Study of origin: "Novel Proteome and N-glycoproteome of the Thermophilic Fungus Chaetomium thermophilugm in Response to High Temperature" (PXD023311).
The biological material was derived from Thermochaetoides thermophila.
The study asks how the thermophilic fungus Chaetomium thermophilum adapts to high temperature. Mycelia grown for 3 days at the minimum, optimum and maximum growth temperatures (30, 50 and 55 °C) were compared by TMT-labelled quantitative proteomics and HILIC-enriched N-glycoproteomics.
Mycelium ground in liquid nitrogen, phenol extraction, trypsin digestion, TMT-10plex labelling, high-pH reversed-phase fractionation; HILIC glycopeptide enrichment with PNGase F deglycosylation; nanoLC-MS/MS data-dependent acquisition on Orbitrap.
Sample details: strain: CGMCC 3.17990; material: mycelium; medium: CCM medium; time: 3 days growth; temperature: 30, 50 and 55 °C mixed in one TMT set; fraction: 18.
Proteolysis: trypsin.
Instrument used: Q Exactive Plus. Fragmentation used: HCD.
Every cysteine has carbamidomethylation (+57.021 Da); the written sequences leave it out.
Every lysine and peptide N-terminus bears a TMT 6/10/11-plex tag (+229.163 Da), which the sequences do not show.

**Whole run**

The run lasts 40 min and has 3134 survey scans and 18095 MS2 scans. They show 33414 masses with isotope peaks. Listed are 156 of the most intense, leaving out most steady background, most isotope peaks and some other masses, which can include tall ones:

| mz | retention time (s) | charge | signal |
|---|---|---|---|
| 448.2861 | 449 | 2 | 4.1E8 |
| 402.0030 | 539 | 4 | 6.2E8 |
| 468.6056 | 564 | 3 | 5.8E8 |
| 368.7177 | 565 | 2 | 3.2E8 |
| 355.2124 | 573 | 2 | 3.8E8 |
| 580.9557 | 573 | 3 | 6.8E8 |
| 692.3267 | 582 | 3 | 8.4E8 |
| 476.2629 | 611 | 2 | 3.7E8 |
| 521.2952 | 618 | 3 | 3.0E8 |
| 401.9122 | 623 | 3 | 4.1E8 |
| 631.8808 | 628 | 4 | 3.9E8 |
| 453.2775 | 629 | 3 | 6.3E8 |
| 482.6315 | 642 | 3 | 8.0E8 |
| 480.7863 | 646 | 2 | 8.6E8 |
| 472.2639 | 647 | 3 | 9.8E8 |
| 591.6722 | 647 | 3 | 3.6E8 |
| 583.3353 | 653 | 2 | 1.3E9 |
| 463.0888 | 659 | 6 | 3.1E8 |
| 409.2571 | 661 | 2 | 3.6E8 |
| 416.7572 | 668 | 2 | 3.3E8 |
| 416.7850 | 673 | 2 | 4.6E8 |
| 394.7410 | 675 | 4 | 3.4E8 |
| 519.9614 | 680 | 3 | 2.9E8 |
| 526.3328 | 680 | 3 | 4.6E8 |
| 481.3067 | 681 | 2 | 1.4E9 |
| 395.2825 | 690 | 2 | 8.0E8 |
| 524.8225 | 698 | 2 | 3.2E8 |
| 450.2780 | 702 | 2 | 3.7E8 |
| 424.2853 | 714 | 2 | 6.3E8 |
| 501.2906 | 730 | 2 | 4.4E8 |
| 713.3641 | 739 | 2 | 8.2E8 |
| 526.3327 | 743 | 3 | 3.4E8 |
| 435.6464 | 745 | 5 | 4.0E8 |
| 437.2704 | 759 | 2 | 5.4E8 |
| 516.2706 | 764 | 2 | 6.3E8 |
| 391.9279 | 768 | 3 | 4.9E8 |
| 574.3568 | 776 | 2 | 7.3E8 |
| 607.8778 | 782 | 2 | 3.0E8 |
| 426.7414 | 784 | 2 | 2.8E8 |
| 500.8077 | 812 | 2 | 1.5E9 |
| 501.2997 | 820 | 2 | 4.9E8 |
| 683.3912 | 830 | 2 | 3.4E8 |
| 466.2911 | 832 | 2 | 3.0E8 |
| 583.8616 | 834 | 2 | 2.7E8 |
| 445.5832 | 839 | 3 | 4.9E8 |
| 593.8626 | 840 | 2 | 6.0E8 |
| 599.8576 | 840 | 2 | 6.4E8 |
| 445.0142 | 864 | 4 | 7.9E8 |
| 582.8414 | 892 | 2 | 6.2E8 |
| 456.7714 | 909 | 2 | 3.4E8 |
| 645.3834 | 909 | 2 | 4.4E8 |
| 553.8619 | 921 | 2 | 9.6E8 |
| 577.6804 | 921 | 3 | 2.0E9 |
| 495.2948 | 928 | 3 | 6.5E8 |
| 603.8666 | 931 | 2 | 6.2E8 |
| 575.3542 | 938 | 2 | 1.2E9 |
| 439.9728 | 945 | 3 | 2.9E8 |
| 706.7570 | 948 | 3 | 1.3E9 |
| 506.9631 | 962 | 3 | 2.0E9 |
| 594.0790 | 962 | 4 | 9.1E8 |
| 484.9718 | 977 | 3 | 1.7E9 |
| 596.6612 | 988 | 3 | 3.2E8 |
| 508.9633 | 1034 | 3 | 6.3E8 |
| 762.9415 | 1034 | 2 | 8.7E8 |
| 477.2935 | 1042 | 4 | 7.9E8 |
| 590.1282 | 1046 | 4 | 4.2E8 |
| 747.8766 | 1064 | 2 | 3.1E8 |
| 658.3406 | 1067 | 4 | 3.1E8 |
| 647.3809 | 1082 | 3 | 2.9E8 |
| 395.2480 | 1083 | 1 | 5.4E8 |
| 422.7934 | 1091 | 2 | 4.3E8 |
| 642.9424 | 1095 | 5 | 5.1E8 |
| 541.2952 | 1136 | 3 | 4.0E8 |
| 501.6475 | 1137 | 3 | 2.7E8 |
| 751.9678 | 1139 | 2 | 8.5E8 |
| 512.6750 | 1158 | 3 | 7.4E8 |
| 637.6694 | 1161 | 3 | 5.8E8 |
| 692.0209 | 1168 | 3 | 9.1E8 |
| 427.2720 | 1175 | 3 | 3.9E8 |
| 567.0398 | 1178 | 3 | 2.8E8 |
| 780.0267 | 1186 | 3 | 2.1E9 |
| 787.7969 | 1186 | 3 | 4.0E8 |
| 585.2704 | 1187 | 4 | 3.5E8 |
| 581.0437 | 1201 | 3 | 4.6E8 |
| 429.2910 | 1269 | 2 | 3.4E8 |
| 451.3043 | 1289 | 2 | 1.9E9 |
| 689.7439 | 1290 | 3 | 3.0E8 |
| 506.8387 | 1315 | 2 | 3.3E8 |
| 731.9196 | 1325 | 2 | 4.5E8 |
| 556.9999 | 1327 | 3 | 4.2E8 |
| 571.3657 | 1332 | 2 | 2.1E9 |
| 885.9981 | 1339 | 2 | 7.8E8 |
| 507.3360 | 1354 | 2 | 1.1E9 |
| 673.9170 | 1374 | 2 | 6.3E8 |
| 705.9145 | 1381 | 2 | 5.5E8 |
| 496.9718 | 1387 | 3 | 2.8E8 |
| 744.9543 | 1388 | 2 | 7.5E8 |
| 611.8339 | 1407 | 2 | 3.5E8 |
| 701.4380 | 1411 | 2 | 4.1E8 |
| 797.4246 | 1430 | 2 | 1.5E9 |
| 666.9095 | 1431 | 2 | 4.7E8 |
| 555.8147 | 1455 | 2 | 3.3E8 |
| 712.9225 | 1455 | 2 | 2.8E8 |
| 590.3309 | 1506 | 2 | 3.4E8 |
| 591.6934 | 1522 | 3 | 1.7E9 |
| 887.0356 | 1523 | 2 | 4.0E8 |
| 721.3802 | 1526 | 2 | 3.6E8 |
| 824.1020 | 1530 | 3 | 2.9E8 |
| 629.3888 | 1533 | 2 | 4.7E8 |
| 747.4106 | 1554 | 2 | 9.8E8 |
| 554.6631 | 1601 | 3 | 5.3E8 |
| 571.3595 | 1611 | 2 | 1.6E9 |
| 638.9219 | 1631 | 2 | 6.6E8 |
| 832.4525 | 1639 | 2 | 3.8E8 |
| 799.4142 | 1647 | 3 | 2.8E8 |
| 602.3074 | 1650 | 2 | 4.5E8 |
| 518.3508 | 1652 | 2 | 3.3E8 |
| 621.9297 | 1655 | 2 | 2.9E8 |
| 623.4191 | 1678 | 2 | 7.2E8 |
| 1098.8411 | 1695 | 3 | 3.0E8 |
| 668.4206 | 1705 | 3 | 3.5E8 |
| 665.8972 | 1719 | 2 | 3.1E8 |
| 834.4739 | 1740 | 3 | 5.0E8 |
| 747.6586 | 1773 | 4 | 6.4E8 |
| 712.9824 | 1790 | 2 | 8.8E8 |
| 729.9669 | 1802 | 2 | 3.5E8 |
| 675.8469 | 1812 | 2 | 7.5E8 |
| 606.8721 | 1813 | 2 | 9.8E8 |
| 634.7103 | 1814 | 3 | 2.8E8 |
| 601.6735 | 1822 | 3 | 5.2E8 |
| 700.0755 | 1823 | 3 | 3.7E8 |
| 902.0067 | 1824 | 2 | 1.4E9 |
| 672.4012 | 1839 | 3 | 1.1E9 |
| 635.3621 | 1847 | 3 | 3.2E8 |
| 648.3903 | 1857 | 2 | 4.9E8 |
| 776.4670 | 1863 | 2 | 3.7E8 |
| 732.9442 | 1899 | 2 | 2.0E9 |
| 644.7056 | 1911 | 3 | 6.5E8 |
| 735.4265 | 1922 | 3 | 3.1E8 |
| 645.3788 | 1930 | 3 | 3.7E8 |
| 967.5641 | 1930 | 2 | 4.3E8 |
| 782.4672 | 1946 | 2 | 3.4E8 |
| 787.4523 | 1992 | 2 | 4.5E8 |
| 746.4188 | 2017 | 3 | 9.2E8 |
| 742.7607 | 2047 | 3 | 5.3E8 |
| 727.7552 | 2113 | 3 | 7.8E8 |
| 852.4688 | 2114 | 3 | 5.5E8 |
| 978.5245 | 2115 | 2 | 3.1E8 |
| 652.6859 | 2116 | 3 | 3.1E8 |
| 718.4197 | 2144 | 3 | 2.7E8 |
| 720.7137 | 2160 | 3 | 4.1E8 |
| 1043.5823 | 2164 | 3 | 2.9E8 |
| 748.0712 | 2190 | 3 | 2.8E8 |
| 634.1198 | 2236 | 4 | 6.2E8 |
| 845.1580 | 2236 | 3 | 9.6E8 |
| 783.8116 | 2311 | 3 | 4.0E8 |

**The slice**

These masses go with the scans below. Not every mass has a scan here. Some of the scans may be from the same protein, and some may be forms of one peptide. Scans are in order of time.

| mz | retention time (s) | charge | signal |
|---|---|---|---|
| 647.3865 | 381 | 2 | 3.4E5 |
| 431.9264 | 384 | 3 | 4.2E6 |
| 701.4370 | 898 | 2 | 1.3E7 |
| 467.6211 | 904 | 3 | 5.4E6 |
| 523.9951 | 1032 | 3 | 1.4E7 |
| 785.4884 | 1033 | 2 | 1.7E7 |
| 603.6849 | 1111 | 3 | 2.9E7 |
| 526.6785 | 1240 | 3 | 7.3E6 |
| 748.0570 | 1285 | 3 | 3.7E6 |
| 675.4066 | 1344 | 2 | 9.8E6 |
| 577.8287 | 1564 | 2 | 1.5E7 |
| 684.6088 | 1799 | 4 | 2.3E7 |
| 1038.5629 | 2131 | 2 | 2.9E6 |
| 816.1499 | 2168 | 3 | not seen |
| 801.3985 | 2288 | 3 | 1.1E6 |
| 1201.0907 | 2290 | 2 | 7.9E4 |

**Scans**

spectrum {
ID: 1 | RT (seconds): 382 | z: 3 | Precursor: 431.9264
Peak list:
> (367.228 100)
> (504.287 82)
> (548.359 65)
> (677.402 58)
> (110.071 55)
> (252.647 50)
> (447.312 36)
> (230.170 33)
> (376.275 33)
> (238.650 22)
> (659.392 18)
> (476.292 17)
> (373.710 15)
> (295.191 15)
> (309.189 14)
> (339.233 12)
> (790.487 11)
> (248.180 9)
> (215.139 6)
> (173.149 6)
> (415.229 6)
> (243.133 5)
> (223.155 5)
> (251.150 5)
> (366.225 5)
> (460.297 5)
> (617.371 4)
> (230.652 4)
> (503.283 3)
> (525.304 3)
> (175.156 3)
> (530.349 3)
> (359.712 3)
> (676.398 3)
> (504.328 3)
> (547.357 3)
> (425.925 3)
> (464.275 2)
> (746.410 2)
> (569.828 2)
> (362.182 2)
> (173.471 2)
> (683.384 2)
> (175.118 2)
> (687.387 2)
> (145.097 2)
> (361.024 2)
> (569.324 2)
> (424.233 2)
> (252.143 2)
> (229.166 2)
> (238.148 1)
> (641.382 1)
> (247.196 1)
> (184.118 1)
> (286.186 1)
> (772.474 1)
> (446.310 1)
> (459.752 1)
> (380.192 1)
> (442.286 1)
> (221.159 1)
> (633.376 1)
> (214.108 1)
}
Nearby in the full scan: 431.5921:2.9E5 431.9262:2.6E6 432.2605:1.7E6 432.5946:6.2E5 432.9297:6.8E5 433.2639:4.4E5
Assignment: HHLETAK
Chance of being right: 0.99
From: Structural maintenance of chromosomes protein (CTHT_0026200, G0S6B9, Chaetomium thermophilum)
Fragment annotation:
H immonium	110.071
b1^2	184.118
int. LE-CO	215.139
int. HL-CO	223.155
cleaved tag	230.170
int. LE	243.133
int. HL	251.150
b2^2	252.647
b3^2	309.189
a1	339.233
int. HLE-H2O	362.182
b1	367.228
b4^2	373.710
y1	376.275
int. HLE	380.192
b5-H2O^2	415.229
b5^2	424.233
precursor-H2O^3	425.925
y2	447.312
b6^2	459.752
y6^2	464.275
a2	476.292
b2	504.287
y3-H2O	530.349
y3	548.359
b3	617.371
y4-H2O	659.392
y4	677.402
b4	746.410
y5-H2O	772.474
y5	790.487

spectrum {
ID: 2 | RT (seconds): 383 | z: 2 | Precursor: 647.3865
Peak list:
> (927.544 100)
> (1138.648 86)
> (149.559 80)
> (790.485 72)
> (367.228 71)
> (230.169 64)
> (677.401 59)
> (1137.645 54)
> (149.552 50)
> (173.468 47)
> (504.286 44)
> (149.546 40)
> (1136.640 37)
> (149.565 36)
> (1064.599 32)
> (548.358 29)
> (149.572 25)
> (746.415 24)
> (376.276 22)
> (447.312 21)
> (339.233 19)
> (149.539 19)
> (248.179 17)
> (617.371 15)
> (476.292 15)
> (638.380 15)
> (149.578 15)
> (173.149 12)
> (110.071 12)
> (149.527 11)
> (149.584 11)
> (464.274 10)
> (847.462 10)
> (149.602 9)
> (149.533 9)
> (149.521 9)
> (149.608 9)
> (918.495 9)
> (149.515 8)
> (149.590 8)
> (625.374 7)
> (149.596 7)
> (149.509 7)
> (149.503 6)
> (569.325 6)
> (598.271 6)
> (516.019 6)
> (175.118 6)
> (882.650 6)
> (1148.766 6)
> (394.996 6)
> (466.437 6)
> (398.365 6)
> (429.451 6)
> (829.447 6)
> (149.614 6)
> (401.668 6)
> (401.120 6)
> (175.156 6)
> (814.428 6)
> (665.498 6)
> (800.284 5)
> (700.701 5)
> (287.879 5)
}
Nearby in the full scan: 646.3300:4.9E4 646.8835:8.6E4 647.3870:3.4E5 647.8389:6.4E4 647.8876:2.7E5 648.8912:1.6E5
The same neutral mass as scan 1, at another charge and at about the same time. Recurring here: scan 1's b3, b4, y1, y2, y3, y4, y5 and y6^2.
Assignment: HHLETAK
Chance of being right: 0.99
From: Structural maintenance of chromosomes protein (CTHT_0026200, G0S6B9, Chaetomium thermophilum)
Fragment annotation:
H immonium	110.071
cleaved tag	230.169
a1	339.233
b1	367.228
y1	376.276
y2	447.312
y6^2	464.274
a2	476.292
b2	504.286
y3	548.358
b3	617.371
precursor-H2O^2	638.380
y4	677.401
b4	746.415
y5	790.485
b5-H2O	829.447
b5	847.462
b6	918.495
y6	927.544

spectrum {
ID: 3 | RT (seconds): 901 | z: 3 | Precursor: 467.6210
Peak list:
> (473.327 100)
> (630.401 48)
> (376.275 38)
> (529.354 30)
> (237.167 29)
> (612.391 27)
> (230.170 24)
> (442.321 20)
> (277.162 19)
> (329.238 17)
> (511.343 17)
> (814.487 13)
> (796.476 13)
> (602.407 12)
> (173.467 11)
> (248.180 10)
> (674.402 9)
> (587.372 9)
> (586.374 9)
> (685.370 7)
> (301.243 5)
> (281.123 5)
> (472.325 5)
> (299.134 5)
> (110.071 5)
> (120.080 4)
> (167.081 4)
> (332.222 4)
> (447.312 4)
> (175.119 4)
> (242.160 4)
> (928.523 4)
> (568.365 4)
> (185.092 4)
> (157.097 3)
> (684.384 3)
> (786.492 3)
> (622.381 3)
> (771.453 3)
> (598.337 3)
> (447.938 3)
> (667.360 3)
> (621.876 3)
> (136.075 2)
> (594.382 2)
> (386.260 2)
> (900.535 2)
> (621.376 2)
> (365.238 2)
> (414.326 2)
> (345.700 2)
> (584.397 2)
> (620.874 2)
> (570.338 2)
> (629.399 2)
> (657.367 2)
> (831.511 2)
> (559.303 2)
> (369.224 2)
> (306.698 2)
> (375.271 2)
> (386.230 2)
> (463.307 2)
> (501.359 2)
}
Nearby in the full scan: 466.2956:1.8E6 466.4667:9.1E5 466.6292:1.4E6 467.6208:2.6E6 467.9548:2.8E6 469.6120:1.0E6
Assignment: VISTPSNPK
Chance of being right: 0.99
From: Probable dipeptidyl-aminopeptidase B (CTHT_0073090, G0SHR4, Chaetomium thermophilum)
Fragment annotation:
int. PS-CO	157.097
int. PS-H2O	167.081
int. PS	185.092
cleaved tag	230.170
y2^2	237.167
int. PSN-H2O	281.123
int. PSN	299.134
a1	301.243
b1	329.238
y1	376.275
y5^2	386.230
a2	414.326
b2	442.321
y2	473.327
a3	501.359
b3-H2O	511.343
b3	529.354
y3-NH3	570.338
y3	587.372
a4	602.407
b4-H2O	612.391
b4	630.401
y4	674.402
y5	771.453
a6	786.492
b6-H2O	796.476
b6	814.487
a7	900.535
b7	928.523

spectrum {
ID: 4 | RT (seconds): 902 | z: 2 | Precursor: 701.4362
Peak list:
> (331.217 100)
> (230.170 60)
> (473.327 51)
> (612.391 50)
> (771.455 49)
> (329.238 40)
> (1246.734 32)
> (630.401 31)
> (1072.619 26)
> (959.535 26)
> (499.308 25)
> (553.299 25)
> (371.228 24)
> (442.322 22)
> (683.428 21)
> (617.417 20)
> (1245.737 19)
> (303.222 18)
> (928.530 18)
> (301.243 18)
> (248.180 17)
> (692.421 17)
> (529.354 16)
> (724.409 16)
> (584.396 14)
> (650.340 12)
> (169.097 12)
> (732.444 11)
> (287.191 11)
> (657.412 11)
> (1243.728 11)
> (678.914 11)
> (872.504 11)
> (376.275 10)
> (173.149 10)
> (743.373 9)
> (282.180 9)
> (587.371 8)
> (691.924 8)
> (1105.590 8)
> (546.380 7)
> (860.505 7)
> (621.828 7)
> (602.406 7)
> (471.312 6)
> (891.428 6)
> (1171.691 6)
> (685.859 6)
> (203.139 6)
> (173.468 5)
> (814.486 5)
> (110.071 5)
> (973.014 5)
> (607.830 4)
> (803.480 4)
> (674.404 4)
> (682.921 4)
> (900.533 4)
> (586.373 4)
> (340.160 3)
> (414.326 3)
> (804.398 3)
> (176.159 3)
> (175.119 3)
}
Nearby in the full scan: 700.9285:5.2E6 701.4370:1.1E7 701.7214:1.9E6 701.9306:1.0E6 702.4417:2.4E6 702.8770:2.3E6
Assignment: VISTPSNPK isolated at M+1
Chance of being right: 0.90
From: Probable dipeptidyl-aminopeptidase B (CTHT_0073090, G0SHR4, Chaetomium thermophilum)
Fragment annotation:
cleaved tag	230.170
a1	301.243
b1	329.238
y1	376.275
a2	414.326
b2	442.322
y2	473.327
b3	529.354
y3	587.371
a4	602.406
b4-H2O	612.391
b4	630.401
y4	674.404
precursor-H2O^2	691.924
precursor-NH3^2	692.421
y5	771.455
b6	814.486
y6	872.504
a7	900.533
b7	928.530
y7	959.535
y8	1072.619

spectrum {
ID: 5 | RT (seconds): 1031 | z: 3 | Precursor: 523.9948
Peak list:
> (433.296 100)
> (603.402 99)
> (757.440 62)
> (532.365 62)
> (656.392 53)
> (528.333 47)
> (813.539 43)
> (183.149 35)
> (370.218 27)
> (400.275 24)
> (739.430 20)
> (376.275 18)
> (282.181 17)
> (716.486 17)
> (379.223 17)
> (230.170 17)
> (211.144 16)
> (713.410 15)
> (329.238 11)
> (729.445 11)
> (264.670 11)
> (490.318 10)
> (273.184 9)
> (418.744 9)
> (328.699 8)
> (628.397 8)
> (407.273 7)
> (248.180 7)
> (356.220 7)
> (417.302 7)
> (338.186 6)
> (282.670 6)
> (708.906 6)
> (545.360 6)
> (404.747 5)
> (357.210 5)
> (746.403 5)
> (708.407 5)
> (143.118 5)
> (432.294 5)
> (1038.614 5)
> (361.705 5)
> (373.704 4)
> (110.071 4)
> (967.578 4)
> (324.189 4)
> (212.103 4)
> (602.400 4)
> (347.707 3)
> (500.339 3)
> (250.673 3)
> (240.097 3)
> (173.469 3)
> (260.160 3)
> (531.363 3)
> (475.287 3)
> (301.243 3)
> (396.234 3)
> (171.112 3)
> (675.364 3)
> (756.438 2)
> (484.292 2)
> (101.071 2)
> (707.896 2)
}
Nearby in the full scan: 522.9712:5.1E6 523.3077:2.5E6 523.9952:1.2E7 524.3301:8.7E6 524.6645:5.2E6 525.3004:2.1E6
Assignment: VAQQTPIAVGK
Chance of being right: 0.99
From: NCT transcriptional regulatory complex subunit A (CTHT_0022570, G0S4E9, Chaetomium thermophilum)
Fragment annotation:
Q immonium	101.071
int. AV-CO	143.118
int. AV	171.112
int. PI-CO	183.149
int. PI	211.144
cleaved tag	230.170
int. PIA	282.181
a1	301.243
b1	329.238
y1	376.275
b2	400.275
y6^2	407.273
y2	433.296
a3	500.339
b3	528.333
y3	532.365
y4	603.402
a4	628.397
b4	656.392
y5	716.486
a5	729.445
b5-H2O	739.430
b5	757.440
y6	813.539
b7	967.578
b8	1038.614

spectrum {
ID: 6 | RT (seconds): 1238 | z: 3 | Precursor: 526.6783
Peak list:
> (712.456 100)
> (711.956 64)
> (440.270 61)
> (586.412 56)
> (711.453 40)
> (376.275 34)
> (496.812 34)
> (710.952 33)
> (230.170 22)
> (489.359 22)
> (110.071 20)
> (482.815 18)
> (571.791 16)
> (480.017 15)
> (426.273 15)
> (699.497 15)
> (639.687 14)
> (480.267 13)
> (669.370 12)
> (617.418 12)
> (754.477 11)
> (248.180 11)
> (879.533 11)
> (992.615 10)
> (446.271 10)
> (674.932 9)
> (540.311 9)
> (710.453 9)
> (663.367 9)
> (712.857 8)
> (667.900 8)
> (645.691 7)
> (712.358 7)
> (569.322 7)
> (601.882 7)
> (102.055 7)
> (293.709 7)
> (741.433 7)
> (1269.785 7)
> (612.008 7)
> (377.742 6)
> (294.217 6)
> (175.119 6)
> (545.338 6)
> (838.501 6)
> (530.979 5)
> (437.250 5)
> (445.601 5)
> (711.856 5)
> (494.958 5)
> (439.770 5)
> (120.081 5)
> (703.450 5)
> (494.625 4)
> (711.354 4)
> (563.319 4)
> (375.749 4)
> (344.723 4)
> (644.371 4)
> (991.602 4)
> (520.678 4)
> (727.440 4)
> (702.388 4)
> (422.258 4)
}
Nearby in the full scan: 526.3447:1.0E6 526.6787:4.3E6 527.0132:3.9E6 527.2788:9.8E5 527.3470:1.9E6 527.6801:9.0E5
Assignment: KYELPIK
Chance of being right: 0.99
From: Probable dipeptidyl-aminopeptidase B (CTHT_0073090, G0SHR4, Chaetomium thermophilum)
Fragment annotation:
E immonium	102.055
cleaved tag	230.170
y3^2	293.709
b1^2	294.217
b2^2	375.749
y1	376.275
b3^2	440.270
y2	489.359
b4^2	496.812
precursor-H2O^3	520.678
b5^2	545.338
y3	586.412
b6^2	601.882
y4	699.497
b3	879.533
y6	991.602
b4	992.615

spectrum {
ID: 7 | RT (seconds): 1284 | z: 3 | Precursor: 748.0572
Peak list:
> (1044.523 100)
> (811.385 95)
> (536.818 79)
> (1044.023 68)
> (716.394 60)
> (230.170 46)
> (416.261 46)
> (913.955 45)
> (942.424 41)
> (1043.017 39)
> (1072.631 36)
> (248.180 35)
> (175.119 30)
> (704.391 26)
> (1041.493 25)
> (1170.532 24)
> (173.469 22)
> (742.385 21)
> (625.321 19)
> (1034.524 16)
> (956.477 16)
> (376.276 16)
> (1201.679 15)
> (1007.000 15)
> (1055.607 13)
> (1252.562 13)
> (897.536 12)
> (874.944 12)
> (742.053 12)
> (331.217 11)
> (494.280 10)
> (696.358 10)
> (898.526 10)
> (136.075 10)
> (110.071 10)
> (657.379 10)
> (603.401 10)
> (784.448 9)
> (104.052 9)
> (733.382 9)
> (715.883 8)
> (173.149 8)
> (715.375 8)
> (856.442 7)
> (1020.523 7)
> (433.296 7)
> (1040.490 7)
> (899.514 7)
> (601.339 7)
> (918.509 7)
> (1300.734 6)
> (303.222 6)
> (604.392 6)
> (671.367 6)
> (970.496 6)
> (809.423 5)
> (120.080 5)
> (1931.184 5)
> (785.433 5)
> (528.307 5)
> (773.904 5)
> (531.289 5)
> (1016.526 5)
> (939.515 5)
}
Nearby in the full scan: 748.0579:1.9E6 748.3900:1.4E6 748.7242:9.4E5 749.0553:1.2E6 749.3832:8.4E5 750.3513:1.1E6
Assignment: TYMADMVEPSKDLQR
Chance of being right: 0.99
From: Probable dipeptidyl-aminopeptidase B (CTHT_0073090, G0SHR4, Chaetomium thermophilum)
Fragment annotation:
M immonium	104.052
Y immonium	136.075
y1	175.119
cleaved tag	230.170
a1	303.222
b1	331.217
y3	416.261
b2	494.280
y7-NH3^2	528.307
y4	531.289
y7^2	536.818
y8^2	601.339
b3	625.321
int. PSKD	657.379
b4	696.358
y10^2	716.394
precursor-H2O^3	742.053
precursor-NH3^3	742.385
y11^2	773.904
y12^2	809.423
b5	811.385
b11^2	856.442
y13^2	874.944
b12^2	913.955
b6	942.424
y14^2	956.477
b13^2	970.496
b14^2	1034.524
b7	1041.493
y7-NH3	1055.607
y7	1072.631
b8	1170.532
y8	1201.679
y9	1300.734

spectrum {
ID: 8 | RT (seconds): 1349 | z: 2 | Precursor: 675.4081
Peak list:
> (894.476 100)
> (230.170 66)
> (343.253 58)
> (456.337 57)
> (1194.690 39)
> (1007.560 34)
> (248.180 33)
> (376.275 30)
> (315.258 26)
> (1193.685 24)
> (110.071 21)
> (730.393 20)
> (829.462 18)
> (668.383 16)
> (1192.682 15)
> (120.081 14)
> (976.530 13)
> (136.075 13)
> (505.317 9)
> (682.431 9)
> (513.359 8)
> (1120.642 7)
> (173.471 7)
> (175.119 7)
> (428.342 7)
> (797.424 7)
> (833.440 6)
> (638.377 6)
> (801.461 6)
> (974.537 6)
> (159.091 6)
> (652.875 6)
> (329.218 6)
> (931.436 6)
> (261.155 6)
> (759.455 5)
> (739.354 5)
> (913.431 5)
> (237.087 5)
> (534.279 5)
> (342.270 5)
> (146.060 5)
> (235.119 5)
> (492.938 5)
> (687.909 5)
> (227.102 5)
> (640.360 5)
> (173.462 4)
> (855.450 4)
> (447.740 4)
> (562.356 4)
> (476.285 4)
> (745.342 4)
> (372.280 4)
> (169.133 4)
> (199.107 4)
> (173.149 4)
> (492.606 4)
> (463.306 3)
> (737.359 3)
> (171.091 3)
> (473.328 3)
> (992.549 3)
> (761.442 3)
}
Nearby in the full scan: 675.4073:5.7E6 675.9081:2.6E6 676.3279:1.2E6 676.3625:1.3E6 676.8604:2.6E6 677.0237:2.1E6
Assignment: ILPEYEK
Chance of being right: 0.99
From: Structural maintenance of chromosomes protein (CTHT_0026200, G0S6B9, Chaetomium thermophilum)
Fragment annotation:
Y immonium	136.075
int. PE-CO	199.107
int. PE	227.102
cleaved tag	230.170
a1	315.258
b1	343.253
y1	376.275
a2	428.342
y5^2	447.740
b2	456.337
y2	505.317
y3	668.383
b4	682.431
y4	797.424
y5	894.476
b6	974.537
y6	1007.560

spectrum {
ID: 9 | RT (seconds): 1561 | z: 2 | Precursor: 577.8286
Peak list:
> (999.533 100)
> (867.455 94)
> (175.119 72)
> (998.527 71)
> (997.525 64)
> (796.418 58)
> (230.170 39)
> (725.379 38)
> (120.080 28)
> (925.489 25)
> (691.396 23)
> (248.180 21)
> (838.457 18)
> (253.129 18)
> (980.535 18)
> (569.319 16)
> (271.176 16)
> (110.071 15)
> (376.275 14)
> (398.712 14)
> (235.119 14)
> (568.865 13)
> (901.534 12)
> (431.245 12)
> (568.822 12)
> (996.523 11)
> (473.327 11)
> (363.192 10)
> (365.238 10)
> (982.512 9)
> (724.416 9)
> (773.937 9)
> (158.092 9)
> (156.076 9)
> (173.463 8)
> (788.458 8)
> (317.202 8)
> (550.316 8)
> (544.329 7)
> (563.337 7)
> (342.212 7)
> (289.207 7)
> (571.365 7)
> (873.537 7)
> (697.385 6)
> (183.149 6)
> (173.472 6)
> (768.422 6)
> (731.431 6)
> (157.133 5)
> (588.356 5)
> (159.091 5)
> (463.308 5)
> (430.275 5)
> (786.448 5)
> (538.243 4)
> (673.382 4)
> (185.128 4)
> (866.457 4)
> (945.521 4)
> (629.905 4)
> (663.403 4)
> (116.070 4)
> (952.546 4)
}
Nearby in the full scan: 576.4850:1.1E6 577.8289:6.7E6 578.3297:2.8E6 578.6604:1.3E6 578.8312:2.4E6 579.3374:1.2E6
Assignment: SNFFAAIR
Chance of being right: 0.99
From: Structural maintenance of chromosomes protein (CTHT_0026200, G0S6B9, Chaetomium thermophilum)
Fragment annotation:
F immonium	120.080
int. AI-CO	157.133
y1-NH3	158.092
y1	175.119
int. AI	185.128
cleaved tag	230.170
y2-NH3	271.176
a1	289.207
b1	317.202
y3-NH3	342.212
y4	430.275
b2	431.245
a3	550.316
precursor-H2O^2	568.822
precursor-NH3^2	569.319
a4	697.385
y6	724.416
b4	725.379
a5	768.422
b5	796.418
y7	838.457
b6	867.455
a7	952.546
b7	980.535

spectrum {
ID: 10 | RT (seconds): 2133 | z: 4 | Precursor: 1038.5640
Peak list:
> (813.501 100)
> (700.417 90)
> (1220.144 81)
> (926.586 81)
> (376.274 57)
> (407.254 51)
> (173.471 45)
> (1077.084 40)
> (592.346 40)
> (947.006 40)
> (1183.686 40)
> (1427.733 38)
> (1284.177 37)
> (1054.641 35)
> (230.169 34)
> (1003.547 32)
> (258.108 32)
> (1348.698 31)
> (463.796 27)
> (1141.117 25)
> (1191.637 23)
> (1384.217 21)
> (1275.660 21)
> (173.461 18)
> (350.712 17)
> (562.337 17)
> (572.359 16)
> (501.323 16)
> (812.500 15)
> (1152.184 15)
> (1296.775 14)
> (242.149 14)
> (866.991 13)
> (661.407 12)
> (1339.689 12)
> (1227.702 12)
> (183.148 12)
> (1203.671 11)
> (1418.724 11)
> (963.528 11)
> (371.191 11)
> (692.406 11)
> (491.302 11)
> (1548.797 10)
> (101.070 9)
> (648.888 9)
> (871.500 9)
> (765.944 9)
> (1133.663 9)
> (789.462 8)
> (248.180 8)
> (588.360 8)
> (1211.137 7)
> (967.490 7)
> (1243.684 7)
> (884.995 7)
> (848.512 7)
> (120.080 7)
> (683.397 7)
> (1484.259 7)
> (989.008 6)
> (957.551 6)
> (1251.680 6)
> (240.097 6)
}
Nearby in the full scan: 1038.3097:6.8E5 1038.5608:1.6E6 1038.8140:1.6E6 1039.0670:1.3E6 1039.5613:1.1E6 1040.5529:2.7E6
Assignment: TAVAQLLQEISAEQGTQFICTTFRPEIVQVADK isolated at M+1
Chance of being right: 0.99
From: Structural maintenance of chromosomes protein (CTHT_0026200, G0S6B9, Chaetomium thermophilum)
Fragment annotation:
Q immonium	101.070
F immonium	120.080
cleaved tag	230.169
int. QE-H2O	240.097
int. QL	242.149
int. QE	258.108
int. LQE	371.191
y1	376.274
y2	491.302
b3	501.323
y3	562.337
b4	572.359
y4	661.407
b5-NH3	683.397
y10^2	692.406
b5	700.417
y11^2	765.944
y5	789.462
b6	813.501
y13^2	866.991
y6-NH3	871.500
b7	926.586
y14^2	947.006
y15^2	1003.547
b8	1054.641
y16^2	1077.084
y17^2	1141.117
b9	1183.686
y18^2	1191.637
y19-H2O^2	1211.137
y19^2	1220.144
y9	1227.702
y20-NH3^2	1275.660
y20^2	1284.177
b10	1296.775
y21-H2O^2	1339.689
y21^2	1348.698
y22^2	1384.217
y23-H2O^2	1418.724
y23^2	1427.733
y25^2	1548.797

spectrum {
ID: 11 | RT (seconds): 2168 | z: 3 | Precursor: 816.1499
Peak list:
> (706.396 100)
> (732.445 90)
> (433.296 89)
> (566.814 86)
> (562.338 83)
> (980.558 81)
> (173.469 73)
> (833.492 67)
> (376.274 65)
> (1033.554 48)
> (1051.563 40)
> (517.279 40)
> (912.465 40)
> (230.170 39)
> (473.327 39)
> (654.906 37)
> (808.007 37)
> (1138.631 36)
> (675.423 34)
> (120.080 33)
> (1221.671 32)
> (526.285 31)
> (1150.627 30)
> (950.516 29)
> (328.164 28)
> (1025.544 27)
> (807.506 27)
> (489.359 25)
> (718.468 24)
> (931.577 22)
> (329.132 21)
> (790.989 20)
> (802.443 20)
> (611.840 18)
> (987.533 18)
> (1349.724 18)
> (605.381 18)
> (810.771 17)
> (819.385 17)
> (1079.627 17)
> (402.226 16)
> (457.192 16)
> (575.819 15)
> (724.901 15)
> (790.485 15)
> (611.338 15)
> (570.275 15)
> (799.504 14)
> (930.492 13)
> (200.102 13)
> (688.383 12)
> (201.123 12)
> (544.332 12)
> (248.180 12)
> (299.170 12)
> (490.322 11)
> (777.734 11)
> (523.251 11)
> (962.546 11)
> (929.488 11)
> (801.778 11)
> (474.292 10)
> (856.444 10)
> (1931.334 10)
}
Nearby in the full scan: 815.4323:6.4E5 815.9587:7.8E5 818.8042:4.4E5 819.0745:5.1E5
Assignment: ATFFTDILPPEQAALLLK
Chance of being right: 0.60
Other contenders: anything else (confidence 0.40)
From: Nonribosomal peptide synthase-like protein (CTHT_0021160, G0S8B6, Chaetomium thermophilum), if the peptide is right
Fragment annotation:
F immonium	120.080
cleaved tag	230.170
y1	376.274
y2	489.359
y10^2	654.906
b6	912.465
b7	1025.544
b8	1138.631

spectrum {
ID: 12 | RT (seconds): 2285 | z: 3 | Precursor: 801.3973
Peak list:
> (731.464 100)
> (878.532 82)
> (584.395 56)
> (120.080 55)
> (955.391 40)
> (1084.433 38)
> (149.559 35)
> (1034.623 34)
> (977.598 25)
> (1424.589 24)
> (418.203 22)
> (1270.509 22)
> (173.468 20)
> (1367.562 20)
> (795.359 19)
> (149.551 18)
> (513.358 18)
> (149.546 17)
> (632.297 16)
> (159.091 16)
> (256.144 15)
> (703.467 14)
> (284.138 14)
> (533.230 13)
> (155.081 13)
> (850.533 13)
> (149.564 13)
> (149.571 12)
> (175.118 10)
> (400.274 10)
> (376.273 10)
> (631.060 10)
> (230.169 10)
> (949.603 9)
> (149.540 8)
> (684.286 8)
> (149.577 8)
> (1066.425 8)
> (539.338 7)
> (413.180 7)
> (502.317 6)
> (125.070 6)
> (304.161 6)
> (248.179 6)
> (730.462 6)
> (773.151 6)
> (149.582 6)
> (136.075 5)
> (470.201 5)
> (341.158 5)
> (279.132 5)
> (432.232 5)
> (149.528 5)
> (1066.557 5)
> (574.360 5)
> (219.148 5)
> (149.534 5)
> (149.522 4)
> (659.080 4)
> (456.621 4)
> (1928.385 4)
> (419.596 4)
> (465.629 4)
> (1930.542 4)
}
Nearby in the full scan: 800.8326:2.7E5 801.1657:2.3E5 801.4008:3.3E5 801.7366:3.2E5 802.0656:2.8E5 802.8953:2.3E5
Assignment: GLLAFFVGPWECYVDNER isolated at M+1
Chance of being right: 0.99
From: DUF427 domain-containing protein (CTHT_0011060, G0S0S4, Chaetomium thermophilum)
Fragment annotation:
F immonium	120.080
Y immonium	136.075
int. GP	155.081
W immonium	159.091
y1	175.118
cleaved tag	230.169
int. PW-CO	256.144
int. PW	284.138
y2	304.161
int. GPW	341.158
b2	400.274
int. PWE	413.180
y3	418.203
int. GPWE	470.201
b3	513.358
y4	533.230
b4	584.395
y5	632.297
y10^2	684.286
a5	703.467
b5	731.464
y6	795.359
a6	850.533
b6	878.532
a7	949.603
y7	955.391
b7	977.598
b8	1034.623
y8-H2O	1066.425
y8	1084.433
y9	1270.509
y10	1367.562
y11	1424.589

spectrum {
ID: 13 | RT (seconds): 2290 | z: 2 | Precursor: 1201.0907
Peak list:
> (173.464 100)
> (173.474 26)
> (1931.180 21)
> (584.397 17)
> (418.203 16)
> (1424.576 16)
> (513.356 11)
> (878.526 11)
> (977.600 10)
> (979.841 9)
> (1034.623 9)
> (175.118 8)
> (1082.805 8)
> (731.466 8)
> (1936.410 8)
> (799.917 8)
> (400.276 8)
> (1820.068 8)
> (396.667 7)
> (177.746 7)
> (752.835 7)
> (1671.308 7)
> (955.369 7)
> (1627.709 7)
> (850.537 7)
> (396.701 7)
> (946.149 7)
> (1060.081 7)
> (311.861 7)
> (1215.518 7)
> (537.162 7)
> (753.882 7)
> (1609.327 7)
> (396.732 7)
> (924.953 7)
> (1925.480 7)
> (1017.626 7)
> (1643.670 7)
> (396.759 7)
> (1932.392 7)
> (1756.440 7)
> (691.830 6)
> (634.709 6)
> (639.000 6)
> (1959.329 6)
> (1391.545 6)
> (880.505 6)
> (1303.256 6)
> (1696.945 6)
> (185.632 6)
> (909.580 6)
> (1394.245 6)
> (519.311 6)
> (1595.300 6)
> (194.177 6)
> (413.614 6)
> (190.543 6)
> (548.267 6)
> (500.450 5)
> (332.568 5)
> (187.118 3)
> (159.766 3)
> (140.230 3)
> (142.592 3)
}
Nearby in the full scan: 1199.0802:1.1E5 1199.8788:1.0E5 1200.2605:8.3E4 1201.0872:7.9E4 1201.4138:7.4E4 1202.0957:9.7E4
Assignment: GLLAFFVGPWECYVDNER
Chance of being right: 0.95
From: DUF427 domain-containing protein (CTHT_0011060, G0S0S4, Chaetomium thermophilum)
Fragment annotation:
y1	175.118
b2	400.276
y3	418.203
b3	513.356
b4	584.397
b5	731.466
a6	850.537
b6	878.526
b7	977.600
b8	1034.623
y11	1424.576

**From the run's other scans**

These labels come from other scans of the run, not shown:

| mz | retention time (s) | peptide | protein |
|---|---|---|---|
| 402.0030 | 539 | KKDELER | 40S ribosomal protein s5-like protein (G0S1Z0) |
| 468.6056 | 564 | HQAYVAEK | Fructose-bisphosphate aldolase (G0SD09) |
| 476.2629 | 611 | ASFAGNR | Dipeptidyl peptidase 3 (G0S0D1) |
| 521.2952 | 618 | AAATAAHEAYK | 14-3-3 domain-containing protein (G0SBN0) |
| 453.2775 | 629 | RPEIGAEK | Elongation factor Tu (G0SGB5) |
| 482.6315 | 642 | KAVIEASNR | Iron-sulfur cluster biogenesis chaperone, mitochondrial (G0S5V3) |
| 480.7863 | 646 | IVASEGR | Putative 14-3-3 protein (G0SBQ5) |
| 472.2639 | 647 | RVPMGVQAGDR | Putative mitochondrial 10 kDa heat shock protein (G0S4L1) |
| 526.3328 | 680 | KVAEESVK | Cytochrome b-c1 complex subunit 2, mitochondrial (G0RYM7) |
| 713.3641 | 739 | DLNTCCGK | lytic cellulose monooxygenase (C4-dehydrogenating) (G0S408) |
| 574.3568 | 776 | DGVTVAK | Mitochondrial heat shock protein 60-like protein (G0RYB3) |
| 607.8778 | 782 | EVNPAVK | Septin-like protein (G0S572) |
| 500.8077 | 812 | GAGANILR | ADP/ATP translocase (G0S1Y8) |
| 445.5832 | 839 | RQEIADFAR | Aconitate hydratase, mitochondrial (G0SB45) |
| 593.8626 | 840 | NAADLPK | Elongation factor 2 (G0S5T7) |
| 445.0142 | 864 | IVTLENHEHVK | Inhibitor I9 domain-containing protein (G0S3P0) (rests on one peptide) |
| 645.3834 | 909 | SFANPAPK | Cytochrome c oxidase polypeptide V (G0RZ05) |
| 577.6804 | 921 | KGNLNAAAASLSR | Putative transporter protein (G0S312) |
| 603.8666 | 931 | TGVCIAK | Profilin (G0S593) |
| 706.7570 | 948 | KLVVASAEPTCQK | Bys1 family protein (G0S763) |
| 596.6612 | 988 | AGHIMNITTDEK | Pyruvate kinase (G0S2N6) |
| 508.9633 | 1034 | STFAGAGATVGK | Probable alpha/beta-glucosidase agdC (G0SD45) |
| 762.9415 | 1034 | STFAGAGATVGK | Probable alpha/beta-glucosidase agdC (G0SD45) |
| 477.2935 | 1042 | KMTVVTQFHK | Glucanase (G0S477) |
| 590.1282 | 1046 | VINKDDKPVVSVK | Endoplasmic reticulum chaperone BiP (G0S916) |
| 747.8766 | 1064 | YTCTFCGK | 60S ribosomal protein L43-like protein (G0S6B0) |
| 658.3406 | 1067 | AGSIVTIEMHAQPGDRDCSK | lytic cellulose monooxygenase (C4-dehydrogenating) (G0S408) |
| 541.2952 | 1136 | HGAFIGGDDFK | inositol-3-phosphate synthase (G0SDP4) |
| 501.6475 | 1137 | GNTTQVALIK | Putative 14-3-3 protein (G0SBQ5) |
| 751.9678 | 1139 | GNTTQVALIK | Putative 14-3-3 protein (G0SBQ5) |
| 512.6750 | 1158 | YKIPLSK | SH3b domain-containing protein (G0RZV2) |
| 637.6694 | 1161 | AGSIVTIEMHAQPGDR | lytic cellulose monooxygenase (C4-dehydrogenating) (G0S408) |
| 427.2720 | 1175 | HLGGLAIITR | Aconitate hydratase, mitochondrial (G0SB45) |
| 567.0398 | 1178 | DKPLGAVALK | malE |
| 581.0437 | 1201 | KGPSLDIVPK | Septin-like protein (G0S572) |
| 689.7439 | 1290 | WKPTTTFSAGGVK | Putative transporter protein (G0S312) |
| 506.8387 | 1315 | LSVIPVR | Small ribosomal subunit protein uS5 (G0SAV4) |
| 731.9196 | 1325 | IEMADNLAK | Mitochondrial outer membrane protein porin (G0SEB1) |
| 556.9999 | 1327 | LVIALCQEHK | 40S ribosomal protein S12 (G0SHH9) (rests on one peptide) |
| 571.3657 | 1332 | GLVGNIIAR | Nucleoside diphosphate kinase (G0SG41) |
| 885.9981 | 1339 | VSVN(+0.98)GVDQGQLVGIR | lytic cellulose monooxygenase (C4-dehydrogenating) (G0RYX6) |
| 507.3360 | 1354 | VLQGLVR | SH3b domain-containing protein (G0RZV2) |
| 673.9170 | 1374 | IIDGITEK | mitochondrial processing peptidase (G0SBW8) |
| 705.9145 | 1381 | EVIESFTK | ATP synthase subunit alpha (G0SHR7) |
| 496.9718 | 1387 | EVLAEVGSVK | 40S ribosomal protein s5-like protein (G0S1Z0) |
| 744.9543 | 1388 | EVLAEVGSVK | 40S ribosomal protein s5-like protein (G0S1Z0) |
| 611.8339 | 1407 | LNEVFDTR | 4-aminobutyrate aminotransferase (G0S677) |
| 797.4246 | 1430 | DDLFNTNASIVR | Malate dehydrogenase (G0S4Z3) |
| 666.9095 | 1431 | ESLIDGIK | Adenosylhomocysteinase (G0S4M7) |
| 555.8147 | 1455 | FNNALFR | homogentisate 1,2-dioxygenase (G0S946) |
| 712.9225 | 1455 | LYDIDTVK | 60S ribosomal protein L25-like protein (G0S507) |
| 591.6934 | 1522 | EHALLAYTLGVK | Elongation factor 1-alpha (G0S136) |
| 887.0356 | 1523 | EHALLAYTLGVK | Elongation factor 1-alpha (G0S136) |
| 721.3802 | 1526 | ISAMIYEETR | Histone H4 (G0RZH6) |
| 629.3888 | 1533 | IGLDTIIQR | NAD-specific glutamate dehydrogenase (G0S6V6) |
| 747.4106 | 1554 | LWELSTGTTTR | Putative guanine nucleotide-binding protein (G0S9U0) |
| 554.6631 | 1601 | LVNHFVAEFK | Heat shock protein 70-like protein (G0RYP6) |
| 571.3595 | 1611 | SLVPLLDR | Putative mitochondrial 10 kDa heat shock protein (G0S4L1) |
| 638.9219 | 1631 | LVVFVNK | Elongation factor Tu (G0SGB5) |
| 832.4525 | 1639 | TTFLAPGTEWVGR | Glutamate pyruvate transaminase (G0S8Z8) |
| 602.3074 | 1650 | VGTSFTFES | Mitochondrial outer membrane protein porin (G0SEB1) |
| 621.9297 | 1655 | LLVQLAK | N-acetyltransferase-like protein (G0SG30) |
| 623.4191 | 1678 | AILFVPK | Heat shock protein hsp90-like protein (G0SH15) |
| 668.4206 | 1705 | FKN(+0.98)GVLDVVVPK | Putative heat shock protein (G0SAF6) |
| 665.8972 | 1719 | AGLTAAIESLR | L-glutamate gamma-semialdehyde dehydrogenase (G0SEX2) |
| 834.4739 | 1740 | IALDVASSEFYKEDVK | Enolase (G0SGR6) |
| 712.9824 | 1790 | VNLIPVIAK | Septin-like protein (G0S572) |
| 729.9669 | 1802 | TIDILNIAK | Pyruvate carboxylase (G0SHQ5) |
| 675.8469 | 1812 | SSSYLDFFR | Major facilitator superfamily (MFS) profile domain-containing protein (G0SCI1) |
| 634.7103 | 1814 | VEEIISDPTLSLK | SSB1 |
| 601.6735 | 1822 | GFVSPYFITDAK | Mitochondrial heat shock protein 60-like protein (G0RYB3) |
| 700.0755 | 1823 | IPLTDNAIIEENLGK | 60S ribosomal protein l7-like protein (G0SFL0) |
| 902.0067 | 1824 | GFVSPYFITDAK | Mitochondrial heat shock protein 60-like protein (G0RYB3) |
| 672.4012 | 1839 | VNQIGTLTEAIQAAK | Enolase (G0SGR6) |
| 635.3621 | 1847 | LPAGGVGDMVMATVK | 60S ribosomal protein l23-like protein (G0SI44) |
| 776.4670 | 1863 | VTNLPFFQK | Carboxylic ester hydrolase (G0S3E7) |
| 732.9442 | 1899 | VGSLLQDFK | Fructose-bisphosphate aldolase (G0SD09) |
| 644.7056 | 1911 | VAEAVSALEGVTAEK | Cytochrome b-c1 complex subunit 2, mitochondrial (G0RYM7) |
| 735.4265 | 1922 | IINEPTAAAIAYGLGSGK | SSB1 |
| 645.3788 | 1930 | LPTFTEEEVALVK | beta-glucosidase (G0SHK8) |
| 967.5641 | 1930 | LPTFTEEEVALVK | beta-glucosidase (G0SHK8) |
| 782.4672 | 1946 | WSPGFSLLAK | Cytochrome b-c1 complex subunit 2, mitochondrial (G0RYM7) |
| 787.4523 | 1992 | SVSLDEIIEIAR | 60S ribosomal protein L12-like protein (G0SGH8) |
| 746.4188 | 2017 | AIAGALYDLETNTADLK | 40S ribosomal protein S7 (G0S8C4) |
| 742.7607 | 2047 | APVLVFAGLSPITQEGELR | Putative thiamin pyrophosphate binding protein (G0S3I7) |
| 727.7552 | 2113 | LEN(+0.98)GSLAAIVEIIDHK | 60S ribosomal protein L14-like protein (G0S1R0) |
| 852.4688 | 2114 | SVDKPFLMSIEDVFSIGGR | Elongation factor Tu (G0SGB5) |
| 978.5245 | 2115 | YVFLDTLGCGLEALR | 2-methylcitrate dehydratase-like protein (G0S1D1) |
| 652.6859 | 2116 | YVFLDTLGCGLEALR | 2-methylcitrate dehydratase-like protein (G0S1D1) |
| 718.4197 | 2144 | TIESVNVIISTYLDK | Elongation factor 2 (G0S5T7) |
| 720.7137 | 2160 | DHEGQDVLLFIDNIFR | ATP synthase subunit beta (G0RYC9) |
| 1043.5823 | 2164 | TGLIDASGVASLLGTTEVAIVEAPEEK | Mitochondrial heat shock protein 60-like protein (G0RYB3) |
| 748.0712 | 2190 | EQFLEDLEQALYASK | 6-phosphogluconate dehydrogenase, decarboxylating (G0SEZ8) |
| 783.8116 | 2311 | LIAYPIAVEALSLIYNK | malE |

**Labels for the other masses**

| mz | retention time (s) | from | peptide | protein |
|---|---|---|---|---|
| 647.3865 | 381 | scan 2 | HHLETAK | Structural maintenance of chromosomes protein (G0S6B9) |
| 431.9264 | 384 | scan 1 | HHLETAK | Structural maintenance of chromosomes protein (G0S6B9) |
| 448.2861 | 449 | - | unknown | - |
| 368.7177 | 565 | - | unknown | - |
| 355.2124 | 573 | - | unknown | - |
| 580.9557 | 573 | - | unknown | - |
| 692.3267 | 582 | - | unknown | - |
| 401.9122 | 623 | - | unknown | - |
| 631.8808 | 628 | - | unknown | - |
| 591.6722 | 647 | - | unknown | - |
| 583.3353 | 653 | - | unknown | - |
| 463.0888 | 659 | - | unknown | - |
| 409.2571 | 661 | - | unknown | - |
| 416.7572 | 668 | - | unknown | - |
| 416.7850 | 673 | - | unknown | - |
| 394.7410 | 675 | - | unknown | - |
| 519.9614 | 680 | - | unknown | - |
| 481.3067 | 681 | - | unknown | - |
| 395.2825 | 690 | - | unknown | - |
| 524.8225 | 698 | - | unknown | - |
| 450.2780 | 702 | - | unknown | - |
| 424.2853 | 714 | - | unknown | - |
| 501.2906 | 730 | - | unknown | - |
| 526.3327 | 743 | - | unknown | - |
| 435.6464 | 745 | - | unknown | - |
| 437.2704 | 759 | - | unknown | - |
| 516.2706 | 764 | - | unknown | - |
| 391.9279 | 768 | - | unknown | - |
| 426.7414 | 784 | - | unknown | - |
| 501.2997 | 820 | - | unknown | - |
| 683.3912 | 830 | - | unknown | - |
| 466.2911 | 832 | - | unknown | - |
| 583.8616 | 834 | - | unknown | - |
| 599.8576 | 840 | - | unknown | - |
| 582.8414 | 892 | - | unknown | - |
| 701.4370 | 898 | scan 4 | VISTPSNPK isolated at M+1 | Probable dipeptidyl-aminopeptidase B (G0SHR4) |
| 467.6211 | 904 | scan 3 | VISTPSNPK | Probable dipeptidyl-aminopeptidase B (G0SHR4) |
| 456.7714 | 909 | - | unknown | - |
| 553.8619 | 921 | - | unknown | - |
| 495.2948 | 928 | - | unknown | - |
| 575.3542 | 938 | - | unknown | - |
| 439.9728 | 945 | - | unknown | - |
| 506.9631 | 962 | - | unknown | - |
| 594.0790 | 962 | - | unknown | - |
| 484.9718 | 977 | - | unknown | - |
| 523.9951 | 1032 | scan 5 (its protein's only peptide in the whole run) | VAQQTPIAVGK | NCT transcriptional regulatory complex subunit A (G0S4E9) (rests on one peptide) |
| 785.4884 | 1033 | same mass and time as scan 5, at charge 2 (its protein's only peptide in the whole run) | VAQQTPIAVGK | NCT transcriptional regulatory complex subunit A (G0S4E9) (rests on one peptide) |
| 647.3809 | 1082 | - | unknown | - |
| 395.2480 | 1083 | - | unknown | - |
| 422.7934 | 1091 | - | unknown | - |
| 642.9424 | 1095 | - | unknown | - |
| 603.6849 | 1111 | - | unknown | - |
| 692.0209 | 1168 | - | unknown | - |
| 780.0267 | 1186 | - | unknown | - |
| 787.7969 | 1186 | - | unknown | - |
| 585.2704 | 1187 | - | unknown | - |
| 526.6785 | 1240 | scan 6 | KYELPIK | Probable dipeptidyl-aminopeptidase B (G0SHR4) |
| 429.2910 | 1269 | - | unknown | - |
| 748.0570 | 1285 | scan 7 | TYMADMVEPSKDLQR | Probable dipeptidyl-aminopeptidase B (G0SHR4) |
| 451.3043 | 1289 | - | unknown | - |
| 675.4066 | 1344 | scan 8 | ILPEYEK | Structural maintenance of chromosomes protein (G0S6B9) |
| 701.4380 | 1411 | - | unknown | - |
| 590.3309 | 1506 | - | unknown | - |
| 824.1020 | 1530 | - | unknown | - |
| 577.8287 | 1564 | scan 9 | SNFFAAIR | Structural maintenance of chromosomes protein (G0S6B9) |
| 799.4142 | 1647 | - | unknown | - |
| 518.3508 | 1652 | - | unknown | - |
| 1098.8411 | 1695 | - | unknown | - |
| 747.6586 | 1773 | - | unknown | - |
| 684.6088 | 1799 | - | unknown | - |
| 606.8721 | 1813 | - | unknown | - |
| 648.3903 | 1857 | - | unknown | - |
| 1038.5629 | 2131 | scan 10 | TAVAQLLQEISAEQGTQFICTTFRPEIVQVADK isolated at M+1 | Structural maintenance of chromosomes protein (G0S6B9) |
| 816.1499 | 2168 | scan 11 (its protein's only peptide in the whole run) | ATFFTDILPPEQAALLLK (uncertain) | Nonribosomal peptide synthase-like protein (G0S8B6), if the peptide is right (rests on one peptide) |
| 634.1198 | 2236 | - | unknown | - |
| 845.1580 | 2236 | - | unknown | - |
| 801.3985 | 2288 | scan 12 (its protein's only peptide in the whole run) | GLLAFFVGPWECYVDNER isolated at M+1 | DUF427 domain-containing protein (G0S0S4) (rests on one peptide) |
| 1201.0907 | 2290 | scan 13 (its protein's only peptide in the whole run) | GLLAFFVGPWECYVDNER | DUF427 domain-containing protein (G0S0S4) (rests on one peptide) |

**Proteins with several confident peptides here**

- Scans 1, 2, 8, 9 and 10: 4 peptides of Structural maintenance of chromosomes protein (CTHT_0026200, G0S6B9, Chaetomium thermophilum). These scans cover residues 39-46, 347-353, 742-748 and 1144-1176 of its 1207 residues.
- Scans 3, 4, 6 and 7: 3 peptides of Probable dipeptidyl-aminopeptidase B (CTHT_0073090, G0SHR4, Chaetomium thermophilum). These scans cover residues 232-246, 617-625 and 643-649 of its 923 residues.